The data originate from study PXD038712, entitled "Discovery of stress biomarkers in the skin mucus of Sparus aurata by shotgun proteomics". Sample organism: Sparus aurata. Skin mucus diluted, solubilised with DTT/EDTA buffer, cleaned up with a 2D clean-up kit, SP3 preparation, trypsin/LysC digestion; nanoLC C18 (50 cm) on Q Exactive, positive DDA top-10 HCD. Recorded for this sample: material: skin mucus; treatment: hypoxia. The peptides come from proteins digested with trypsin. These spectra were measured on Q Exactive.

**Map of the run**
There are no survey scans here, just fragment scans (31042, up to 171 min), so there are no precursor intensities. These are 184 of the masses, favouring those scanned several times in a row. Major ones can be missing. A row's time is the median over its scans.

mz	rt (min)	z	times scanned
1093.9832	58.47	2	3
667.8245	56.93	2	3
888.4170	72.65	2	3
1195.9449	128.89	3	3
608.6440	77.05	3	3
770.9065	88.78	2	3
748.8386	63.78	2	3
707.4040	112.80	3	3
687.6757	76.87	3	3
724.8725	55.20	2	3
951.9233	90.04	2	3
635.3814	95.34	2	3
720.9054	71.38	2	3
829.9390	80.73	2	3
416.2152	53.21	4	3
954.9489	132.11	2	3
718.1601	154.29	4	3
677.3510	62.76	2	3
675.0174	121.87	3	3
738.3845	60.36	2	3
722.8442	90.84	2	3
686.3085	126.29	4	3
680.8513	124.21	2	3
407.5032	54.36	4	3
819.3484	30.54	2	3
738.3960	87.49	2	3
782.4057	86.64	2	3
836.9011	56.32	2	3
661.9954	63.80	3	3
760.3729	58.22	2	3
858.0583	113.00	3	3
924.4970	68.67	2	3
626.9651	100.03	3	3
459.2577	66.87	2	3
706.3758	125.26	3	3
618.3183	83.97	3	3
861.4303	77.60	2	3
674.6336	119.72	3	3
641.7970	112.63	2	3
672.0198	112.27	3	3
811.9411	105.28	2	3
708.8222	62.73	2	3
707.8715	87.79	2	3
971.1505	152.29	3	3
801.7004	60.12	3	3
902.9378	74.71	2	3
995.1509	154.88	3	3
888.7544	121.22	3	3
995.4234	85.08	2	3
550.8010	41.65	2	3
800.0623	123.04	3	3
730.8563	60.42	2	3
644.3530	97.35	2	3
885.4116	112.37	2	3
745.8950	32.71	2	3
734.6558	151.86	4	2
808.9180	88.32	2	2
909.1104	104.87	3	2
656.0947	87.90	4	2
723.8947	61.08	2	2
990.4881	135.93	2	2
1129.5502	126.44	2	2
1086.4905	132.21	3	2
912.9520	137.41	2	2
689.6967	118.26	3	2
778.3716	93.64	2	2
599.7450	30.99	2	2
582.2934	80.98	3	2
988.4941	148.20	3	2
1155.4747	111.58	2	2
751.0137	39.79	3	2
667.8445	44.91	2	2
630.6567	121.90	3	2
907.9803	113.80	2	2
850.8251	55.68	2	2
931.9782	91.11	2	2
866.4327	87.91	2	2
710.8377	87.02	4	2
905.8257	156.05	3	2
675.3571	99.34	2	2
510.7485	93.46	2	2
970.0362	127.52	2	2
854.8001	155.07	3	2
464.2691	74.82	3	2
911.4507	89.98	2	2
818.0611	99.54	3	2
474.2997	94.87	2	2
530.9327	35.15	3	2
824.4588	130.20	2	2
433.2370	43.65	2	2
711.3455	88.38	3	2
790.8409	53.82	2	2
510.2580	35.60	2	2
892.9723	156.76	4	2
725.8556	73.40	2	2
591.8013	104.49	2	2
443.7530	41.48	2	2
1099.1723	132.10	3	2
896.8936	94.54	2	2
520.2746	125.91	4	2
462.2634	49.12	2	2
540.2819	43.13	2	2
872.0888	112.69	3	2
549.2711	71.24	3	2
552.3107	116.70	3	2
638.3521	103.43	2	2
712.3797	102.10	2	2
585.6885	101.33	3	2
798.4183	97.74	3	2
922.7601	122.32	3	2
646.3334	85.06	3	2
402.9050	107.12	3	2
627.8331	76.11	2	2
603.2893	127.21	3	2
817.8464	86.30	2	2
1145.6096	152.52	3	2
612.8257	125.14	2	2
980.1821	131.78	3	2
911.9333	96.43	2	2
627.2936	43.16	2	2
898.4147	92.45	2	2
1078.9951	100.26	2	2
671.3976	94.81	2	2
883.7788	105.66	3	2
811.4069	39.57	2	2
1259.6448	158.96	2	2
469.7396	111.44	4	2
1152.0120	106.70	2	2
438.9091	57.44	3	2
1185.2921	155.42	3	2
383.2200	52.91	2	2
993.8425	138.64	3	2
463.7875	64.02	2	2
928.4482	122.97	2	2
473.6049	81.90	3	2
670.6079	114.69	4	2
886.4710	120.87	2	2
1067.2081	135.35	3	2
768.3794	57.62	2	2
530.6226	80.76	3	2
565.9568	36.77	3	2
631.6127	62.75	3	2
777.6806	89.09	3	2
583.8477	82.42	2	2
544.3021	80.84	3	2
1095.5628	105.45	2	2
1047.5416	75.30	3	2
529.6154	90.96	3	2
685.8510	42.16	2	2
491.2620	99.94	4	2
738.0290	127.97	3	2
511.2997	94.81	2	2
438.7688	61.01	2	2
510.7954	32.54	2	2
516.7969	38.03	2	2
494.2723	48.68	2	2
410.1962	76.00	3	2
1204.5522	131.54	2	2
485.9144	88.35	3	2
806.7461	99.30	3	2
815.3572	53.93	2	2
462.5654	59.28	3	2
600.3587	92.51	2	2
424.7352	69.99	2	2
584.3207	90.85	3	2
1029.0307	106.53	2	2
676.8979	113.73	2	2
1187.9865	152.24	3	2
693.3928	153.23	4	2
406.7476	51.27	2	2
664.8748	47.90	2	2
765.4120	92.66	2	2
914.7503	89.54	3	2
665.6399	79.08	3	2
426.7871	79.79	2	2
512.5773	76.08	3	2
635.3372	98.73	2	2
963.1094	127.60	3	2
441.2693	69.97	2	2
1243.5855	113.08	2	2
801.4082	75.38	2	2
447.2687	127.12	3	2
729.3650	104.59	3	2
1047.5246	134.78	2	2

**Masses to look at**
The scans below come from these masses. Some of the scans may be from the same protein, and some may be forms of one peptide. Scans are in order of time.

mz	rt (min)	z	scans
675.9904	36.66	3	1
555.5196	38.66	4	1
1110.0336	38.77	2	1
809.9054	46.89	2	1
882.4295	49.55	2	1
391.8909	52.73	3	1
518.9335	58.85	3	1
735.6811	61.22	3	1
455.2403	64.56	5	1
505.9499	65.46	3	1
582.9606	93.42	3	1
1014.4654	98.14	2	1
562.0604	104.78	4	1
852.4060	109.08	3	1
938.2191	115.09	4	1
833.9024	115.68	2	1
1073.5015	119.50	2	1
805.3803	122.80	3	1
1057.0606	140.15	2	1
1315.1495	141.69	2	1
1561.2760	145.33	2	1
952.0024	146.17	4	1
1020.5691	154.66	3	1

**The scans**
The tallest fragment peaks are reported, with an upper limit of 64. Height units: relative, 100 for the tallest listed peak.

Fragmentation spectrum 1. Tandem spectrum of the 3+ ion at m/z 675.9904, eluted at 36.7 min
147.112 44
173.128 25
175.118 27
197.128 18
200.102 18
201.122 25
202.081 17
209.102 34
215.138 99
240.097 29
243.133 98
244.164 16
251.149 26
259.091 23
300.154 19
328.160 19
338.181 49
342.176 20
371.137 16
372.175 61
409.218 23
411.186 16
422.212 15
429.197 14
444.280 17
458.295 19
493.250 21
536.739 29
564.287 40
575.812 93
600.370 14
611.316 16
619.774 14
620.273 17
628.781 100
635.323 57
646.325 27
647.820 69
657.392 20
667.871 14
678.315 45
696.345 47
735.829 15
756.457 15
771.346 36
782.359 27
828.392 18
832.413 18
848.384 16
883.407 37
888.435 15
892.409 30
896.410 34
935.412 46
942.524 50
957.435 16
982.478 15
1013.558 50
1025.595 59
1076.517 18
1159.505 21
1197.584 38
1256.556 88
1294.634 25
Labelled peaks: 175.118 = y1, 215.138 = a2, 243.133 = b2, 300.154 = int. IAD, 372.175 = b3, 429.197 = int. EIAD, 536.739 = y10++, 619.774 = y12-H2O++, 620.273 = y12-NH3++, 628.781 = y12++, 646.325 = y6, 678.315 = y13++, 735.829 = y14++, 771.346 = y15++, 848.384 = y8, 883.407 = y17-H2O++, 892.409 = y17++, 935.412 = y9, 1159.505 = y11, 1256.556 = y12
Suggested sequence: IEEIADVPSHSSDQAASNR - almost certain, 99%
Protein: RNA polymerase II-associated protein 3 (rpap3, A0A671YLI3)
Likely co-fragmented peptide: TVHAGEVGPASVVK, 2+, precursor 675.87. Ions: 147.112 = y1, 201.122 = b2, 338.181 = b3, 409.218 = b4, 600.370 = y6, 657.392 = y7, 756.457 = y8, 942.524 = y10, 1013.558 = y11

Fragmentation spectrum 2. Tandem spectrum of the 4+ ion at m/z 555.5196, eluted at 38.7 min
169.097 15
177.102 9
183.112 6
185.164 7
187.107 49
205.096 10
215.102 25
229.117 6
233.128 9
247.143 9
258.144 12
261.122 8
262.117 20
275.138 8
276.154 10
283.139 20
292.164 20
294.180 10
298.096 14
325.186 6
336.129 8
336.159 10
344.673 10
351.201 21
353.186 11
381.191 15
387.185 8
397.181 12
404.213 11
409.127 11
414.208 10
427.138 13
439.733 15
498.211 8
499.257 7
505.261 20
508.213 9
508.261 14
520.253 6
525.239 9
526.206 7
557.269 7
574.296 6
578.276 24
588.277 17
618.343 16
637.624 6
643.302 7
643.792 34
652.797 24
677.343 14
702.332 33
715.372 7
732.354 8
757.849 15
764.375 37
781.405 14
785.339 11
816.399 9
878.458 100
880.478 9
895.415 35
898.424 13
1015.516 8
Labelled peaks: 169.097 = int. PA, 229.117 = int. VE, 233.128 = int. PY-CO, 258.144 = y2-H2O, 261.122 = int. PY, 275.138 = b2-NH3, 276.154 = y2, 283.139 = int. PAN, 292.164 = b2, 298.096 = int. C(cam)H, 336.159 = b6-NH3++, 344.673 = b6++, 387.185 = y3-NH3, 397.181 = int. PANN, 404.213 = y3, 409.127 = int. EC(cam)H-H2O, 427.138 = int. EC(cam)H, 439.733 = y7++, 499.257 = y8-H2O++, 505.261 = y4, 508.261 = y8++, 525.239 = int. PANNQ, 526.206 = int. VEC(cam)H, 557.269 = b5-NH3, 574.296 = b5, 588.277 = y9++, 618.343 = y5, 643.302 = y16+++, 643.792 = y10-H2O++, 652.797 = y10++, 702.332 = y11++, 732.354 = int. PYLTQE, 757.849 = y12-NH3++, 764.375 = y6-NH3, 781.405 = y6, 816.399 = b7, 878.458 = y7, 1015.516 = y8
Suggested sequence: YKPANNQVEC(cam)HPYLTQEK - almost certain, 99%
Protein: aldose reductase (AKR1B1, A0A671YFB2)

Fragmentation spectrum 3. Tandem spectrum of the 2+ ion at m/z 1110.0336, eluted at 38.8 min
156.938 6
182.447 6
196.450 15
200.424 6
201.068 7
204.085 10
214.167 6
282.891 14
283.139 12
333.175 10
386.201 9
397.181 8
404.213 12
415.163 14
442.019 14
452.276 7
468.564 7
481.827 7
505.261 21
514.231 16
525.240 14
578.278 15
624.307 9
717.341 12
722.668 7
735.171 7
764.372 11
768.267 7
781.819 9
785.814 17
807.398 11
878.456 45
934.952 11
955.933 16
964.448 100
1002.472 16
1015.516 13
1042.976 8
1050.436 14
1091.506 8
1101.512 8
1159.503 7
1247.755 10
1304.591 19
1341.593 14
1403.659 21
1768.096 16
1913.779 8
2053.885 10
Same neutral mass as scan 2, in a different charge state and at about the same time. Shared peaks include that scan's y3, y4, y7 and y8.
Labelled peaks: 283.139 = int. PAN, 386.201 = y3-H2O, 397.181 = int. PANN, 404.213 = y3, 505.261 = y4, 525.240 = int. PANNQ, 624.307 = int. PANNQV, 878.456 = y7, 955.933 = y16-NH3++, 964.448 = y16++, 1015.516 = y8, 1101.512 = precursor-NH3++, 1304.591 = y10, 1341.593 = b11, 1403.659 = y11
Suggested sequence: YKPANNQVEC(cam)HPYLTQEK - highly likely, 90%
Protein: aldose reductase (AKR1B1, A0A671YFB2)

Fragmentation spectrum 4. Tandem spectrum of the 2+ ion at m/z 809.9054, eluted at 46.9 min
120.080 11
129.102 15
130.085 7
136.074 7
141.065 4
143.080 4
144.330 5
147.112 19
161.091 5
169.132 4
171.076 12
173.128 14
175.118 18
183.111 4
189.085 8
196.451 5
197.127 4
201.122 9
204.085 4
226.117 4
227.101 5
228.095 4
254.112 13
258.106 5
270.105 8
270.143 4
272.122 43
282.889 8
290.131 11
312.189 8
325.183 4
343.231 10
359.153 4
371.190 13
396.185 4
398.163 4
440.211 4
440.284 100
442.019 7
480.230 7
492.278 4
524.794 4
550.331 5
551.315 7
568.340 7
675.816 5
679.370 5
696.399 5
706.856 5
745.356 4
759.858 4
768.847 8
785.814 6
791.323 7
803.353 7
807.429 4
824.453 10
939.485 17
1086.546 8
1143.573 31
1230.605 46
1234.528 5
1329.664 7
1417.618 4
Labelled peaks: 120.080 = imm(F), 129.102 = y1-H2O, 130.085 = y1-NH3, 147.112 = y1, 161.091 = a2, 169.132 = int. PV-CO, 171.076 = b2-H2O, 173.128 = int. TV-CO, 183.111 = int. TV-H2O, 189.085 = b2, 197.127 = int. PV, 201.122 = int. TV, 226.117 = int. QP, 272.122 = b3-H2O, 290.131 = b3, 343.231 = y3, 371.190 = b4-H2O, 440.284 = y4, 551.315 = y5-NH3, 568.340 = y5, 679.370 = y6-NH3, 696.399 = y6, 706.856 = y13-H2O++, 807.429 = y7-NH3, 824.453 = y7, 939.485 = y8, 1086.546 = y9, 1143.573 = y10, 1230.605 = y11, 1329.664 = y12
Suggested sequence: TSTVSGFDQQQPPVK - almost certain, 99%
Protein: Intersectin 1 (ITSN1, A0A671WMD2)

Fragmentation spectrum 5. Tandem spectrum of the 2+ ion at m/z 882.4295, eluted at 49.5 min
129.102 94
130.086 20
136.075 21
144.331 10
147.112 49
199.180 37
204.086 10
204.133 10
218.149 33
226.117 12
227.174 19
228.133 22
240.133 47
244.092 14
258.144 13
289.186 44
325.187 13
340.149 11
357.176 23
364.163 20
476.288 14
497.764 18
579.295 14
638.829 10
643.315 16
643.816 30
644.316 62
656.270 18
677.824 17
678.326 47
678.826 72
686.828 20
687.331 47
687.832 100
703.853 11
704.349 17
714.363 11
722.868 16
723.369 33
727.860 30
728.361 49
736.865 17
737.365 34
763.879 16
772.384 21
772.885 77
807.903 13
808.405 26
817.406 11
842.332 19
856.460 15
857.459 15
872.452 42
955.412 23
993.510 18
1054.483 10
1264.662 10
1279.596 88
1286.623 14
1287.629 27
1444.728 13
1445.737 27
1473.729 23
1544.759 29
Labelled peaks: 129.102 = y1-H2O, 130.086 = y1-NH3, 136.075 = imm(Y), 147.112 = y1, 204.133 = y2, 228.133 = b2, 340.149 = b3-NH3, 357.176 = b3, 364.163 = y3, 656.270 = y5, 704.349 = y12++, 842.332 = y7, 955.412 = y8, 1054.483 = y9, 1279.596 = y11
Suggested sequence: INEKPQVIADYEC(cam)GK - highly likely, 90%
Protein: Endothelial differentiation-related factor 1 (EDF1, A0A671VDY7)

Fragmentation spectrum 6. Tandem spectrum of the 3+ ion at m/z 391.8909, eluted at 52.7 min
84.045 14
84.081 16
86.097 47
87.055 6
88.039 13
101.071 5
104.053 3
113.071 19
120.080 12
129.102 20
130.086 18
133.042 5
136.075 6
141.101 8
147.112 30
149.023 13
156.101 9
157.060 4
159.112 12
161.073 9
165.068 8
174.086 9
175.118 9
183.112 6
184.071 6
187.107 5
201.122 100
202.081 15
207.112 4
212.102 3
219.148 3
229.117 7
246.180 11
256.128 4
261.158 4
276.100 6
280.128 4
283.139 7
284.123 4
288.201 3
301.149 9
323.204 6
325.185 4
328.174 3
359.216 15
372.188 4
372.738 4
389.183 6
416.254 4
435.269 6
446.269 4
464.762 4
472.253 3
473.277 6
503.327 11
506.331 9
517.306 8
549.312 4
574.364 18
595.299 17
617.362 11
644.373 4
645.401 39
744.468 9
Labelled peaks: 84.081 = imm(K-NH3), 86.097 = imm(L/I), 87.055 = imm(N), 88.039 = a1, 129.102 = y1-H2O, 130.086 = y1-NH3, 147.112 = y1, 159.112 = int. SV-CO, 174.086 = int. NS-CO, 184.071 = int. NS-H2O, 187.107 = int. SV, 201.122 = a2, 202.081 = int. NS, 229.117 = b2, 283.139 = int. NSV-H2O, 301.149 = int. NSV, 323.204 = y6++, 372.188 = int. NSVA, 372.738 = y7++, 416.254 = y8++, 464.762 = y9-NH3++, 473.277 = y9++, 503.327 = y4, 574.364 = y5, 645.401 = y6, 744.468 = y7
Suggested sequence: DINSVAASLRK - almost certain, 99%
Protein: Basic leucine zipper and W2 domains 1a (BZW1, A0A671YUH8)

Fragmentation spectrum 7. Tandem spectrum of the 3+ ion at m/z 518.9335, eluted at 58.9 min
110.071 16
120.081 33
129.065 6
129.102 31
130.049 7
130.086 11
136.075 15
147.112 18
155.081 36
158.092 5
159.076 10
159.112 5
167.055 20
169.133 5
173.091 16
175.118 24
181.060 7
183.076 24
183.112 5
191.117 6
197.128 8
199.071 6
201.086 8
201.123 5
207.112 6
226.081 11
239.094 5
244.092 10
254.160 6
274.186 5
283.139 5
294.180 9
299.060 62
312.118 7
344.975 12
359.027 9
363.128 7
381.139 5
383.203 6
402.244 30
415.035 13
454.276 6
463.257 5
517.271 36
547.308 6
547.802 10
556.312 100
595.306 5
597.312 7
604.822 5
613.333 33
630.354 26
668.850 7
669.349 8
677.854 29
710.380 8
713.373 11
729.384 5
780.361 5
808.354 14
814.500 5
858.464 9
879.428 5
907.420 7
Labelled peaks: 158.092 = y1-NH3, 173.091 = a2, 175.118 = y1, 183.076 = b2-H2O, 201.086 = b2, 226.081 = int. EN-H2O, 244.092 = int. EN, 254.160 = int. PR, 274.186 = y2, 312.118 = b3-H2O, 383.203 = int. PRE, 402.244 = y3, 517.271 = y4, 547.308 = y9-H2O++, 547.802 = y9-NH3++, 556.312 = y9++, 604.822 = y10-NH3++, 613.333 = y10++, 630.354 = y5, 668.850 = y11-H2O++, 669.349 = y11-H2O++ 13C, 677.854 = y11++, 710.380 = int. PREVLD, 713.373 = y12++, 808.354 = b7-H2O, 858.464 = y7, 907.420 = b8-H2O
Suggested sequence: EAENPREVLDQVR - almost certain, 99%
Protein: Splicing factor 3A subunit 1 (SF3A1, A0A671UT06)

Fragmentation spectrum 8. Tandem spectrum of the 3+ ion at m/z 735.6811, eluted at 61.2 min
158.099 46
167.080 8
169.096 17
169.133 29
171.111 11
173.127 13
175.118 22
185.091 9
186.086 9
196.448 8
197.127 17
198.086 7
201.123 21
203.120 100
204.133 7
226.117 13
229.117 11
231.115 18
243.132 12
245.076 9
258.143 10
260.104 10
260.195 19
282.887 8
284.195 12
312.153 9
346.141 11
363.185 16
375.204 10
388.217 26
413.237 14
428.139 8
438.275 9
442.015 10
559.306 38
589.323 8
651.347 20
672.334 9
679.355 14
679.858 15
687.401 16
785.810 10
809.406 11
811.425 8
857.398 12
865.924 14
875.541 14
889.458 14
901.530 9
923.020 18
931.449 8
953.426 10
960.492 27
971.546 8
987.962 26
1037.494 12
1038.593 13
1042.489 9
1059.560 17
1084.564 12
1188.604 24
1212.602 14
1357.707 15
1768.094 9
Labelled peaks: 203.120 = a2, 231.115 = b2, 258.143 = y2-H2O, 346.141 = b3, 363.185 = y3, 559.306 = y5, 679.355 = y12++, 679.858 = y12++ 13C, 687.401 = y6, 865.924 = y15++, 901.530 = y8, 987.962 = y17++, 1037.494 = y18++, 1038.593 = y9, 1357.707 = y12
Suggested sequence: MVDENC(cam)VGFDHTIKPVSEK - almost certain, 99%
Protein: Multifunctional protein CAD (CAD, A0A671UB43)

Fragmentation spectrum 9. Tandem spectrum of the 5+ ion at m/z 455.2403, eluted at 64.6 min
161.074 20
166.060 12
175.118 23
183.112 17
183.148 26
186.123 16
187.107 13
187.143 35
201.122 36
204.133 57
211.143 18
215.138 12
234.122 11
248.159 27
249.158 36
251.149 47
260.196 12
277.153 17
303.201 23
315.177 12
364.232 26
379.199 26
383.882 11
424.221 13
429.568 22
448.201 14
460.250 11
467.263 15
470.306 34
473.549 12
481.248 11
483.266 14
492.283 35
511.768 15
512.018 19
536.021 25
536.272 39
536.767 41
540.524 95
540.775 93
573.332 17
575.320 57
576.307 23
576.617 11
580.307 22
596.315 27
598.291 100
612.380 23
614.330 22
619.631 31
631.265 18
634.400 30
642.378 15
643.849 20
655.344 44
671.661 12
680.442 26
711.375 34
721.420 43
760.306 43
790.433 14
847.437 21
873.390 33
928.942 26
Labelled peaks: 186.123 = y2-H2O, 187.107 = y2-NH3, 201.122 = a2, 204.133 = y2, 303.201 = y3, 383.882 = y10+++, 429.568 = y11+++, 467.263 = y12+++, 575.320 = y10++, 576.617 = b14+++, 642.378 = y6, 643.849 = y11++, 873.390 = b7
Suggested sequence: LDRETEELHHDRVPLEVGK - highly likely, 90%
Protein: Endothelial differentiation-related factor 1 (EDF1, A0A671VDY7)

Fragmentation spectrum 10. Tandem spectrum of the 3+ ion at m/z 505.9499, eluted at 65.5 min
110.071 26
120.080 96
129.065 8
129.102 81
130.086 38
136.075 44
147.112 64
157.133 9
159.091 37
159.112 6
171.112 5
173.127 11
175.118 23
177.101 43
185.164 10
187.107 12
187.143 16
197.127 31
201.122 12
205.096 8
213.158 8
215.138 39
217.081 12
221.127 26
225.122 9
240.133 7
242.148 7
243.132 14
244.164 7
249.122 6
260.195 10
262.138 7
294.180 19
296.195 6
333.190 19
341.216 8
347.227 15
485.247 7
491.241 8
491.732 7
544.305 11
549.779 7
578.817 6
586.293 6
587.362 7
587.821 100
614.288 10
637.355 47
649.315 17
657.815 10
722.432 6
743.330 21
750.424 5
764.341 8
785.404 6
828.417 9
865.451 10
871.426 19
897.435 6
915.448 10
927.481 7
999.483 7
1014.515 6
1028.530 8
Labelled peaks: 129.102 = y1-H2O, 130.086 = y1-NH3, 147.112 = y1, 215.138 = a2, 225.122 = b2-H2O, 243.132 = b2, 260.195 = y2, 347.227 = y3, 544.305 = y9++, 578.817 = y10-H2O++, 587.821 = y10++, 637.355 = y11++, 927.481 = b8
Suggested sequence: ELVSNRVELESLK - almost certain, 99%
Protein: Huntingtin-interacting protein 1 (HIP1, A0A671WX58)
Likely co-fragmented peptide: GFTDVQKEEYFR, 3+, precursor 506.91. Ions: 175.118 = y1, 205.096 = b2, 485.247 = y3, 614.288 = y4, 743.330 = y5, 871.426 = y6, 999.483 = y7

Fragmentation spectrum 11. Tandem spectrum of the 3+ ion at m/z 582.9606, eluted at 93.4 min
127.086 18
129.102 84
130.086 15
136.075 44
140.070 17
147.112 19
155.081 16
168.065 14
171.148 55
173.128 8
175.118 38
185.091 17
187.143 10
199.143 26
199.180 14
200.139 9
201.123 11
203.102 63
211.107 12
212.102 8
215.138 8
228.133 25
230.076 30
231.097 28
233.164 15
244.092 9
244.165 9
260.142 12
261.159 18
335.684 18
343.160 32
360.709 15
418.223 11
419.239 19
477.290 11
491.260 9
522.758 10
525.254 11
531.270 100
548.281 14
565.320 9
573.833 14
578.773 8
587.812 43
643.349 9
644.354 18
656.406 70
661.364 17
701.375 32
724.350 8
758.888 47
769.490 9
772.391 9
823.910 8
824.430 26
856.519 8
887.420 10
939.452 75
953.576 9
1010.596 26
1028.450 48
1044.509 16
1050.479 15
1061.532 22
Labelled peaks: 175.118 = y1, 203.102 = a2, 231.097 = b2, 343.160 = int. DNL, 360.709 = y5++, 418.223 = y6++, 522.758 = y8-NH3++, 531.270 = y8++, 587.812 = y9++, 644.354 = y10++, 701.375 = y11++, 758.888 = y12++, 1044.509 = y8-NH3, 1061.532 = y8
Suggested sequence: TEDNLIPEDEFLRR - almost certain, 99%
Protein: Splicing factor 3A subunit 1 (SF3A1, A0A671UT06)

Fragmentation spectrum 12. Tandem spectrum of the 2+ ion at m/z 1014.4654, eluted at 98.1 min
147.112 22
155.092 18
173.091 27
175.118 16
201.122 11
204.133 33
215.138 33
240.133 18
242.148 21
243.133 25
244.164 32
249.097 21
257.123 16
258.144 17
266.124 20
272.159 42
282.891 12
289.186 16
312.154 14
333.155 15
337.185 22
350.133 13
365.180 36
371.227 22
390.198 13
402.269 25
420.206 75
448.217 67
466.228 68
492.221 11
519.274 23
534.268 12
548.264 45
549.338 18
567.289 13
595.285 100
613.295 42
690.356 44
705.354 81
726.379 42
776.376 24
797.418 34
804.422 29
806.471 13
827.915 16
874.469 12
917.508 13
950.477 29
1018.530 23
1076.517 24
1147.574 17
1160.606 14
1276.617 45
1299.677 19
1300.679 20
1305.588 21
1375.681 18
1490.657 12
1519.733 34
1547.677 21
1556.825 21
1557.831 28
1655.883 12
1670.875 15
Labelled peaks: 175.118 = y1, 534.268 = y4, 690.356 = y6, 1018.530 = y9, 1147.574 = y10, 1276.617 = y11, 1375.681 = y12, 1519.733 = y14
Suggested sequence: ESYEGSVEENTIGVEVMR - highly likely, 90%
Protein: Desmoglein 2 (LOC115573164, A0A671Y448)

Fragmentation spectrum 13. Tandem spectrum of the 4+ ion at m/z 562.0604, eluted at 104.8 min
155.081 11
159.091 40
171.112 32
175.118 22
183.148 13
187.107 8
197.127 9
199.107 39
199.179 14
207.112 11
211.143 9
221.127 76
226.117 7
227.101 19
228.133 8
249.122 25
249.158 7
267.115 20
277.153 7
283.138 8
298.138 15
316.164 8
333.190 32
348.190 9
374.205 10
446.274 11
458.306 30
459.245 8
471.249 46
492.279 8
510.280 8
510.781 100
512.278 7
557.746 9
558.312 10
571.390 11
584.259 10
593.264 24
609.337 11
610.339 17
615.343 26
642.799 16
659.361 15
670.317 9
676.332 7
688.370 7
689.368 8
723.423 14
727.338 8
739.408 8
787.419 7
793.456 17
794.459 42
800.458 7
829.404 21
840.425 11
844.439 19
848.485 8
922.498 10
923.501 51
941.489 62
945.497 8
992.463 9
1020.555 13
Labelled peaks: none made
Suggested sequence: none found

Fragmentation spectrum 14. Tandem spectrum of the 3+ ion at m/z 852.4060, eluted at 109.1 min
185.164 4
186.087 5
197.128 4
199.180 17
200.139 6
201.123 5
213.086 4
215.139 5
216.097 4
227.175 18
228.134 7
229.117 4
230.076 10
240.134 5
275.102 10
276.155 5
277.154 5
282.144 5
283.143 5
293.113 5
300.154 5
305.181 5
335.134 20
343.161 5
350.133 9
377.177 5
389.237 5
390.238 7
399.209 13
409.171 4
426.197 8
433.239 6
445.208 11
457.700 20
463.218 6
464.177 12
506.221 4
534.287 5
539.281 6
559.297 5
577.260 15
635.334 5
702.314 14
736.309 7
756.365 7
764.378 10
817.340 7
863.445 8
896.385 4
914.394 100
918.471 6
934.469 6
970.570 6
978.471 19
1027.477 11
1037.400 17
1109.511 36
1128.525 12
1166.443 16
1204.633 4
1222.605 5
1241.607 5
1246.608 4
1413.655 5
Labelled peaks: 756.365 = b7, 934.469 = y9, 1246.608 = y12-NH3
Suggested sequence: HIDGAYVYQNETEVGEGVNAM(ox)IK isolated at M+2 - about even, 50%
Protein: aldose reductase (AKR1B1, A0A671YFB2), if the peptide is right

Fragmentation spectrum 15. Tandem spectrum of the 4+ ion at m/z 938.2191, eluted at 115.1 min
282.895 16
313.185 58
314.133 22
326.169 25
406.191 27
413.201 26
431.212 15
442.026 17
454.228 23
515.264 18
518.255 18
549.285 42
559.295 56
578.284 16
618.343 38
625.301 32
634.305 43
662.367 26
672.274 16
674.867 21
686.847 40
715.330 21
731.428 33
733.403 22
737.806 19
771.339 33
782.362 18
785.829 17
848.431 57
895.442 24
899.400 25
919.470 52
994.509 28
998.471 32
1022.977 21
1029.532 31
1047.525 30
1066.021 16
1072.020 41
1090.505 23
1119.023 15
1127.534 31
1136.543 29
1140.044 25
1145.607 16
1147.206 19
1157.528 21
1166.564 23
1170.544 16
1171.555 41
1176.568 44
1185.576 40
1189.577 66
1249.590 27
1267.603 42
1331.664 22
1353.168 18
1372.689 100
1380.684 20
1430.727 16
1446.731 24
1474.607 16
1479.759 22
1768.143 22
Labelled peaks: 326.169 = int. PVE, 454.228 = int. PVEQ, 515.264 = y10-H2O++, 549.285 = y5, 625.301 = b12-H2O++, 634.305 = b12++, 662.367 = y6, 686.847 = y13++, 733.403 = y7, 782.362 = b7, 848.431 = y8, 895.442 = b8, 919.470 = y9, 994.509 = b9, 1047.525 = y10, 1072.020 = y21++, 1127.534 = y22-NH3++, 1140.044 = b22++, 1166.564 = b11, 1176.568 = y11, 1185.576 = y23++, 1189.577 = b23++, 1249.590 = b12-H2O, 1267.603 = b12, 1372.689 = y13, 1380.684 = b13, 1479.759 = b14
Suggested sequence: VVTQC(cam)GHLVGDTIVQGSATSHMVPVEQADALSESVK - highly likely, 90%
Protein: Huntingtin-interacting protein 1 (HIP1, A0A671WX58)

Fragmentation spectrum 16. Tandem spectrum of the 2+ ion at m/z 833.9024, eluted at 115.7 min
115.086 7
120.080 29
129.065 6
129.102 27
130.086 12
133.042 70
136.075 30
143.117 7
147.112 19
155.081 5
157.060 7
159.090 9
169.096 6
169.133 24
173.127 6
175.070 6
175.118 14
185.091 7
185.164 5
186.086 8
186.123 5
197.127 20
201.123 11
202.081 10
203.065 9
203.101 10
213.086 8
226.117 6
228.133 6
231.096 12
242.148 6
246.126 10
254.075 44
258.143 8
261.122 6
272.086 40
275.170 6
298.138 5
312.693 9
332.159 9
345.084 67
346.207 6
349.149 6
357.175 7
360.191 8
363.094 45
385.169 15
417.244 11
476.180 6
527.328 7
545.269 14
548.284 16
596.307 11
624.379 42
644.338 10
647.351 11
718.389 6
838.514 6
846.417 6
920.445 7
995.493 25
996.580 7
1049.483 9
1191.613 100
Labelled peaks: 129.065 = int. AG, 129.102 = y1-H2O, 130.086 = y1-NH3, 133.042 = imm(C(cam)), 136.075 = imm(Y), 147.112 = y1, 169.133 = int. PV-CO, 175.070 = a2, 186.086 = int. NA, 197.127 = int. PV, 201.123 = y2-NH3, 203.065 = b2, 258.143 = y3-NH3, 275.170 = y3, 345.084 = b3-H2O, 346.207 = y4, 349.149 = int. YNA, 360.191 = int. PVY, 363.094 = b3, 417.244 = y5, 476.180 = b4, 545.269 = int. PVYNA, 548.284 = y6, 596.307 = y12++, 644.338 = y13-NH3++, 647.351 = y7, 718.389 = y8, 995.493 = y10, 1191.613 = y12
Suggested sequence: DSC(cam)LPVYNAVMAAGAK - almost certain, 99%
Protein: Sarcosine dehydrogenase, mitochondrial (SARDH, A0A671WXX2)

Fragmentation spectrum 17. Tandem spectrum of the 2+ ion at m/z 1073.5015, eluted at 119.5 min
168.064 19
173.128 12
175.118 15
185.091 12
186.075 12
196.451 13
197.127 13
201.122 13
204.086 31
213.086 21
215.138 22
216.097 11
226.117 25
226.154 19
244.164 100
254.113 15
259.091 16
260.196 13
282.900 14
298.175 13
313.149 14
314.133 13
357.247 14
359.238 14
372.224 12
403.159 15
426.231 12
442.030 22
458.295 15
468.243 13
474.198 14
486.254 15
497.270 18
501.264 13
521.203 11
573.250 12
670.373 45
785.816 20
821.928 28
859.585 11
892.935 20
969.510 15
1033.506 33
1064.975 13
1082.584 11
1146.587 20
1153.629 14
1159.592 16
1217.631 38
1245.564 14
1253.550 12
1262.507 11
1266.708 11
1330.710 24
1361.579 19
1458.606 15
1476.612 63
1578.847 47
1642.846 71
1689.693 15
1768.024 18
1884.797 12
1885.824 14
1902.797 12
Labelled peaks: 226.154 = y2-H2O, 244.164 = y2, 314.133 = int. PDT, 357.247 = y3, 458.295 = y4, 521.203 = b4, 670.373 = y6, 1064.975 = precursor-NH3++, 1159.592 = y11, 1262.507 = b11, 1361.579 = b12, 1458.606 = b13-H2O, 1476.612 = b13, 1884.797 = b17-H2O
Suggested sequence: C(pyrocam)YITSQNHGFAVDPDTLPK - less likely, 35%
Protein: Multifunctional protein CAD (CAD, A0A671UB43), if the peptide is right

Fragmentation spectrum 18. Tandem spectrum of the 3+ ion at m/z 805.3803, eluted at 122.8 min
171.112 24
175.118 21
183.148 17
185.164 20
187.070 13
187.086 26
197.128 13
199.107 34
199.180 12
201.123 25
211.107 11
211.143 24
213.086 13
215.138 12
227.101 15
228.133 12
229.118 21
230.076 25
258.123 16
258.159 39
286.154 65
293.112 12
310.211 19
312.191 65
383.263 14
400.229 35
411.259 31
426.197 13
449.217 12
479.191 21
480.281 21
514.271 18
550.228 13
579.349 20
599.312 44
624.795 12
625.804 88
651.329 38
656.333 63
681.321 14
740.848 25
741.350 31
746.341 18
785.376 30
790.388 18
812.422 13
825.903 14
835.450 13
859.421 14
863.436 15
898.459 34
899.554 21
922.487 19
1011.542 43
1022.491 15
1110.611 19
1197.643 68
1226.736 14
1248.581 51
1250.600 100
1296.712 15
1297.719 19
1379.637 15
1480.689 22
Labelled peaks: 175.118 = y1, 258.159 = a2, 286.154 = b2, 400.229 = y4, 449.217 = b3, 479.191 = int. WYE, 514.271 = y5, 550.228 = int. YEWA, 625.804 = y12++, 651.329 = y6, 681.321 = y13-H2O++, 740.848 = y14++, 741.350 = y14++ 13C, 790.388 = y15++, 825.903 = y16++, 835.450 = y8, 922.487 = y9, 1250.600 = y12, 1379.637 = y13, 1480.689 = y14
Suggested sequence: VWYEWAVTEPAC(cam)SAIHNPAGR - almost certain, 99%
Protein: Protein arginine N-methyltransferase 5 (PRMT5, A0A671X2I3)

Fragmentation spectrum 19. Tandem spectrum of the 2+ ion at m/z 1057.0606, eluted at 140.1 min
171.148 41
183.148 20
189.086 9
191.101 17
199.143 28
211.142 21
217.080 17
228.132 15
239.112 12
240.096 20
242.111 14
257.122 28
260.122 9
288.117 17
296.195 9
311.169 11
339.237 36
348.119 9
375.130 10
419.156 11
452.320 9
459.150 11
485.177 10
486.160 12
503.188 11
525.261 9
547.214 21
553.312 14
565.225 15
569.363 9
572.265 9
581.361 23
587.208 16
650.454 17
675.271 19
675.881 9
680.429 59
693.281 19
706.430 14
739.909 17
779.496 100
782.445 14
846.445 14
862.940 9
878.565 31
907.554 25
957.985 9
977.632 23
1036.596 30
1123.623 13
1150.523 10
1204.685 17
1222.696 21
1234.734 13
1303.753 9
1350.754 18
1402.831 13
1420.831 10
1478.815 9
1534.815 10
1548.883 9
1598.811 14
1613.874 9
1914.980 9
Labelled peaks: 171.148 = a2, 191.101 = y2, 199.143 = b2, 288.117 = y3-H2O, 296.195 = b3, 339.237 = int. PLK, 348.119 = int. MDT, 375.130 = int. QMD, 419.156 = y4-H2O, 452.320 = int. PLKL, 503.188 = int. QQMD, 547.214 = y5-H2O, 565.225 = y5, 581.361 = int. PLKLE, 650.454 = b6, 675.271 = y6-H2O, 680.429 = int. PLKLEV, 693.281 = y6, 779.496 = b7, 878.565 = b8, 957.985 = y17++, 977.632 = b9, 1234.734 = b11, 1303.753 = b12-H2O, 1402.831 = b13-H2O, 1420.831 = b13, 1548.883 = b14, 1914.980 = y17
Suggested sequence: VVPLKLEVVQESVQQMDTA - almost certain, 99%
Protein: Proteasome subunit beta (LOC115579010, A0A671XE49)

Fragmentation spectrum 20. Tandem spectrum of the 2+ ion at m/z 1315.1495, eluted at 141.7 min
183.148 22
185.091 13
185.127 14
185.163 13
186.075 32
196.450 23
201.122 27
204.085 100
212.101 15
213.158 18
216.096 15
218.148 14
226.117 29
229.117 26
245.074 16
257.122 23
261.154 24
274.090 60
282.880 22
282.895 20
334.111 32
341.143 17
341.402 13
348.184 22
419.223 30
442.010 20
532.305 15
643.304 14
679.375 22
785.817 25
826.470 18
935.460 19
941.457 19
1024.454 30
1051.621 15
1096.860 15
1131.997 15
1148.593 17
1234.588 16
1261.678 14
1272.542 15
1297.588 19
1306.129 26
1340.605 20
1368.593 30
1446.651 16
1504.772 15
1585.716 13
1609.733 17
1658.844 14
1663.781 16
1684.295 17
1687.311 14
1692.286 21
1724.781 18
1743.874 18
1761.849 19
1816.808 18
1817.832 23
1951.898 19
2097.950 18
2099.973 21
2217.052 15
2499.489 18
Labelled peaks: 201.122 = a2, 229.117 = b2, 261.154 = y2, 348.184 = y3, 419.223 = y4, 532.305 = y5, 679.375 = y6, 1024.454 = b9, 1148.593 = y11, 1261.678 = y12, 1306.129 = precursor-H2O++, 1340.605 = a12, 1368.593 = b12, 1504.772 = y14, 1609.733 = b14, 2097.950 = b19
Suggested sequence: DLEEETGLHTGWIQNGGLFIASNK - highly likely, 90%
Protein: Sarcosine dehydrogenase, mitochondrial (SARDH, A0A671WXX2)

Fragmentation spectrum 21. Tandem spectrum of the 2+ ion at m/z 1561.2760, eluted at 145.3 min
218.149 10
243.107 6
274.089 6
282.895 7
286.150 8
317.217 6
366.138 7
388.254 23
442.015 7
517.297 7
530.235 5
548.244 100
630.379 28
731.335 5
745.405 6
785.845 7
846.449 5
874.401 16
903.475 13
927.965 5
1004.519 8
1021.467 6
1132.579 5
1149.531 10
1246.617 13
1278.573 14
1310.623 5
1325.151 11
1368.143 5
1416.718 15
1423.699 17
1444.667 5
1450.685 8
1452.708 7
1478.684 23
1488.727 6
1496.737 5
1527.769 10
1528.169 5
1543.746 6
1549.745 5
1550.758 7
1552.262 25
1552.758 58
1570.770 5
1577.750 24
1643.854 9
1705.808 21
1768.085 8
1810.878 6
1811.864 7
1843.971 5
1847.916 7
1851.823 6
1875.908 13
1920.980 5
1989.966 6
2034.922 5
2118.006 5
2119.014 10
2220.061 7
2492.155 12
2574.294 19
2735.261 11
Labelled peaks: 218.149 = y2, 243.107 = int. NQ, 286.150 = b2, 317.217 = y3, 388.254 = y4, 517.297 = y5, 530.235 = b4-H2O, 548.244 = b4, 630.379 = y6, 731.335 = int. PTQFQE, 745.405 = y7, 846.449 = y8, 874.401 = b7, 903.475 = y9, 1004.519 = y10, 1021.467 = b8, 1132.579 = y11, 1149.531 = b9, 1246.617 = y12, 1278.573 = b10, 1416.718 = y14, 1450.685 = a12, 1452.708 = b26++, 1478.684 = b12, 1496.737 = y27++, 1527.769 = y15-NH3, 1552.262 = precursor-H2O++, 1552.758 = precursor-NH3++, 1577.750 = b13, 1643.854 = y16, 1705.808 = b14, 1843.971 = y18, 1847.916 = a16, 1875.908 = b16, 1989.966 = b17, 2118.006 = b18, 2119.014 = b18 13C, 2492.155 = b22, 2574.294 = y24
Suggested sequence: ERFDPTQFQESIVQGLNQTGTDLEAVAK - almost certain, 99%
Protein: Basic leucine zipper and W2 domains 1a (BZW1, A0A671YUH8)

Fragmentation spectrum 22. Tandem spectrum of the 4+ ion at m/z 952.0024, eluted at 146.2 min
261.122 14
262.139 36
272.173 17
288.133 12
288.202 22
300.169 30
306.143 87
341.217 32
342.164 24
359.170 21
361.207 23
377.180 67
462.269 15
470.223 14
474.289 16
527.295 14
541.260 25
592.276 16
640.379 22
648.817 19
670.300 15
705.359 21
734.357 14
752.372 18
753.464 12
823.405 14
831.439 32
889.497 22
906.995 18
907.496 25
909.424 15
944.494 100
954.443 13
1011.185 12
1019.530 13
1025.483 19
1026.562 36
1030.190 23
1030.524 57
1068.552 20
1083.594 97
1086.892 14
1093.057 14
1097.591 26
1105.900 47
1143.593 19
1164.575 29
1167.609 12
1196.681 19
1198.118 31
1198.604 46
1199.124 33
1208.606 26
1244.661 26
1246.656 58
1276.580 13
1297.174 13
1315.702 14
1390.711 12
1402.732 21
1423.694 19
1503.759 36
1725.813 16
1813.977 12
Labelled peaks: 262.139 = y2, 288.133 = b3-H2O, 306.143 = b3, 341.217 = int. QVL, 359.170 = b4-H2O, 361.207 = y3, 377.180 = b4, 474.289 = y4, 752.372 = b16-NH3++, 889.497 = y8, 906.995 = y17++, 907.496 = y17++ 13C, 1011.185 = y28+++, 1026.562 = y9, 1030.190 = y29+++, 1030.524 = y29+++ 13C, 1086.892 = y31+++, 1093.057 = b22-H2O++, 1097.591 = y10, 1105.900 = y32+++, 1143.593 = y33+++, 1244.661 = y11, 1315.702 = y12, 1402.732 = y13
Suggested sequence: SAFALGGLGSGFANNREELTPLVTSAFAHTSQVLVDK - highly likely, 90%
Protein: Multifunctional protein CAD (CAD, A0A671UB43)

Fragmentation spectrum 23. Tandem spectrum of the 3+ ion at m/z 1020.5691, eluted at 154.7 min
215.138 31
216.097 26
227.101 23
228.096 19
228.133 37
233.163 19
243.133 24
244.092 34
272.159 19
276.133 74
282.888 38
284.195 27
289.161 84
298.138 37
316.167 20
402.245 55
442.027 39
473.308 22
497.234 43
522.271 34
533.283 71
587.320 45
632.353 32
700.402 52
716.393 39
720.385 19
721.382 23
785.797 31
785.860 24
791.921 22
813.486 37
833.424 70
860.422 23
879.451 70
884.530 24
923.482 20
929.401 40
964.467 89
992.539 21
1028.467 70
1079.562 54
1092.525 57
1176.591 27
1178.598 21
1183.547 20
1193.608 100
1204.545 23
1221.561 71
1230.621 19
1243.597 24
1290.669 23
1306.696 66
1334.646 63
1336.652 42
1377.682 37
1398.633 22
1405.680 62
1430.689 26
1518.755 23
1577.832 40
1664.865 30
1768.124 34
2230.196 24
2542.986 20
Labelled peaks: 272.159 = int. LTG, 284.195 = int. GIL, 316.167 = b3, 473.308 = y4, 587.320 = b6, 700.402 = b7, 716.393 = y6, 813.486 = b8, 879.451 = y7, 992.539 = y8, 1079.562 = y9, 1176.591 = y10-NH3, 1193.608 = y10, 1306.696 = y11, 1577.832 = y14, 1664.865 = y15
Suggested sequence: LAMLTGILLANGNISASILNSLYNENLVK - highly likely, 90%
Protein: Basic leucine zipper and W2 domains 1a (BZW1, A0A671YUH8)

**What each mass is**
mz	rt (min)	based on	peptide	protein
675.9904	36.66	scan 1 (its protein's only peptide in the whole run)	IEEIADVPSHSSDQAASNR	rpap3 (rests on one peptide)
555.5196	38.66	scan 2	YKPANNQVEC(cam)HPYLTQEK	AKR1B1
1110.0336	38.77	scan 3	YKPANNQVEC(cam)HPYLTQEK	AKR1B1
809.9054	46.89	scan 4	TSTVSGFDQQQPPVK	ITSN1
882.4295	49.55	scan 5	INEKPQVIADYEC(cam)GK	EDF1
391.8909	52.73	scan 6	DINSVAASLRK	BZW1
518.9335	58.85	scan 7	EAENPREVLDQVR	SF3A1
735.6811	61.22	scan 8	MVDENC(cam)VGFDHTIKPVSEK	CAD
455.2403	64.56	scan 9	LDRETEELHHDRVPLEVGK	EDF1
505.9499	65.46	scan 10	ELVSNRVELESLK	HIP1
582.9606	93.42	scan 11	TEDNLIPEDEFLRR	SF3A1
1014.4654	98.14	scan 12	ESYEGSVEENTIGVEVMR	Desmoglein 2 (A0A671Y448)
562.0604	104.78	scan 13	not assigned	-
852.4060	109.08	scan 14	HIDGAYVYQNETEVGEGVNAM(ox)IK isolated at M+2 (only a guess)	AKR1B1, if the peptide is right
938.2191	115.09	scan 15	VVTQC(cam)GHLVGDTIVQGSATSHMVPVEQADALSESVK	HIP1
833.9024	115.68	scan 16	DSC(cam)LPVYNAVMAAGAK	SARDH
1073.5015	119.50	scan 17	C(pyrocam)YITSQNHGFAVDPDTLPK (only a guess)	CAD, if the peptide is right
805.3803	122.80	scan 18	VWYEWAVTEPAC(cam)SAIHNPAGR	PRMT5
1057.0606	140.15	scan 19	VVPLKLEVVQESVQQMDTA	Proteasome subunit beta (A0A671XE49)
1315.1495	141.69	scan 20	DLEEETGLHTGWIQNGGLFIASNK	SARDH
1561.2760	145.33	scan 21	ERFDPTQFQESIVQGLNQTGTDLEAVAK	BZW1
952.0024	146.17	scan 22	SAFALGGLGSGFANNREELTPLVTSAFAHTSQVLVDK	CAD
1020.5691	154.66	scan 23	LAMLTGILLANGNISASILNSLYNENLVK	BZW1

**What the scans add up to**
- Scans 5 and 9: 2 peptides of Endothelial differentiation-related factor 1 (EDF1, A0A671VDY7). These scans cover residues 61-79 and 99-113 of its 148 residues.
- Scans 6, 21 and 23: 3 peptides of Basic leucine zipper and W2 domains 1a (BZW1, A0A671YUH8). These scans cover residues 88-115, 213-241 and 261-271 of its 480 residues.
- Scans 7 and 11: 2 peptides of Splicing factor 3A subunit 1 (SF3A1, A0A671UT06). These scans cover residues 220-232 and 677-690 of its 783 residues.
- Scans 8 and 22: 2 peptides of Multifunctional protein CAD (CAD, A0A671UB43). These scans cover residues 555-591 and 782-800 of its 2224 residues. Scan 17 may belong here too.
- Scans 10 and 15: 2 peptides of Huntingtin-interacting protein 1 (HIP1, A0A671WX58). These scans cover residues 541-553 and 712-747 of its 1047 residues.
- Scans 16 and 20: 2 peptides of Sarcosine dehydrogenase, mitochondrial (SARDH, A0A671WXX2). These scans cover residues 133-156 and 759-774 of its 936 residues.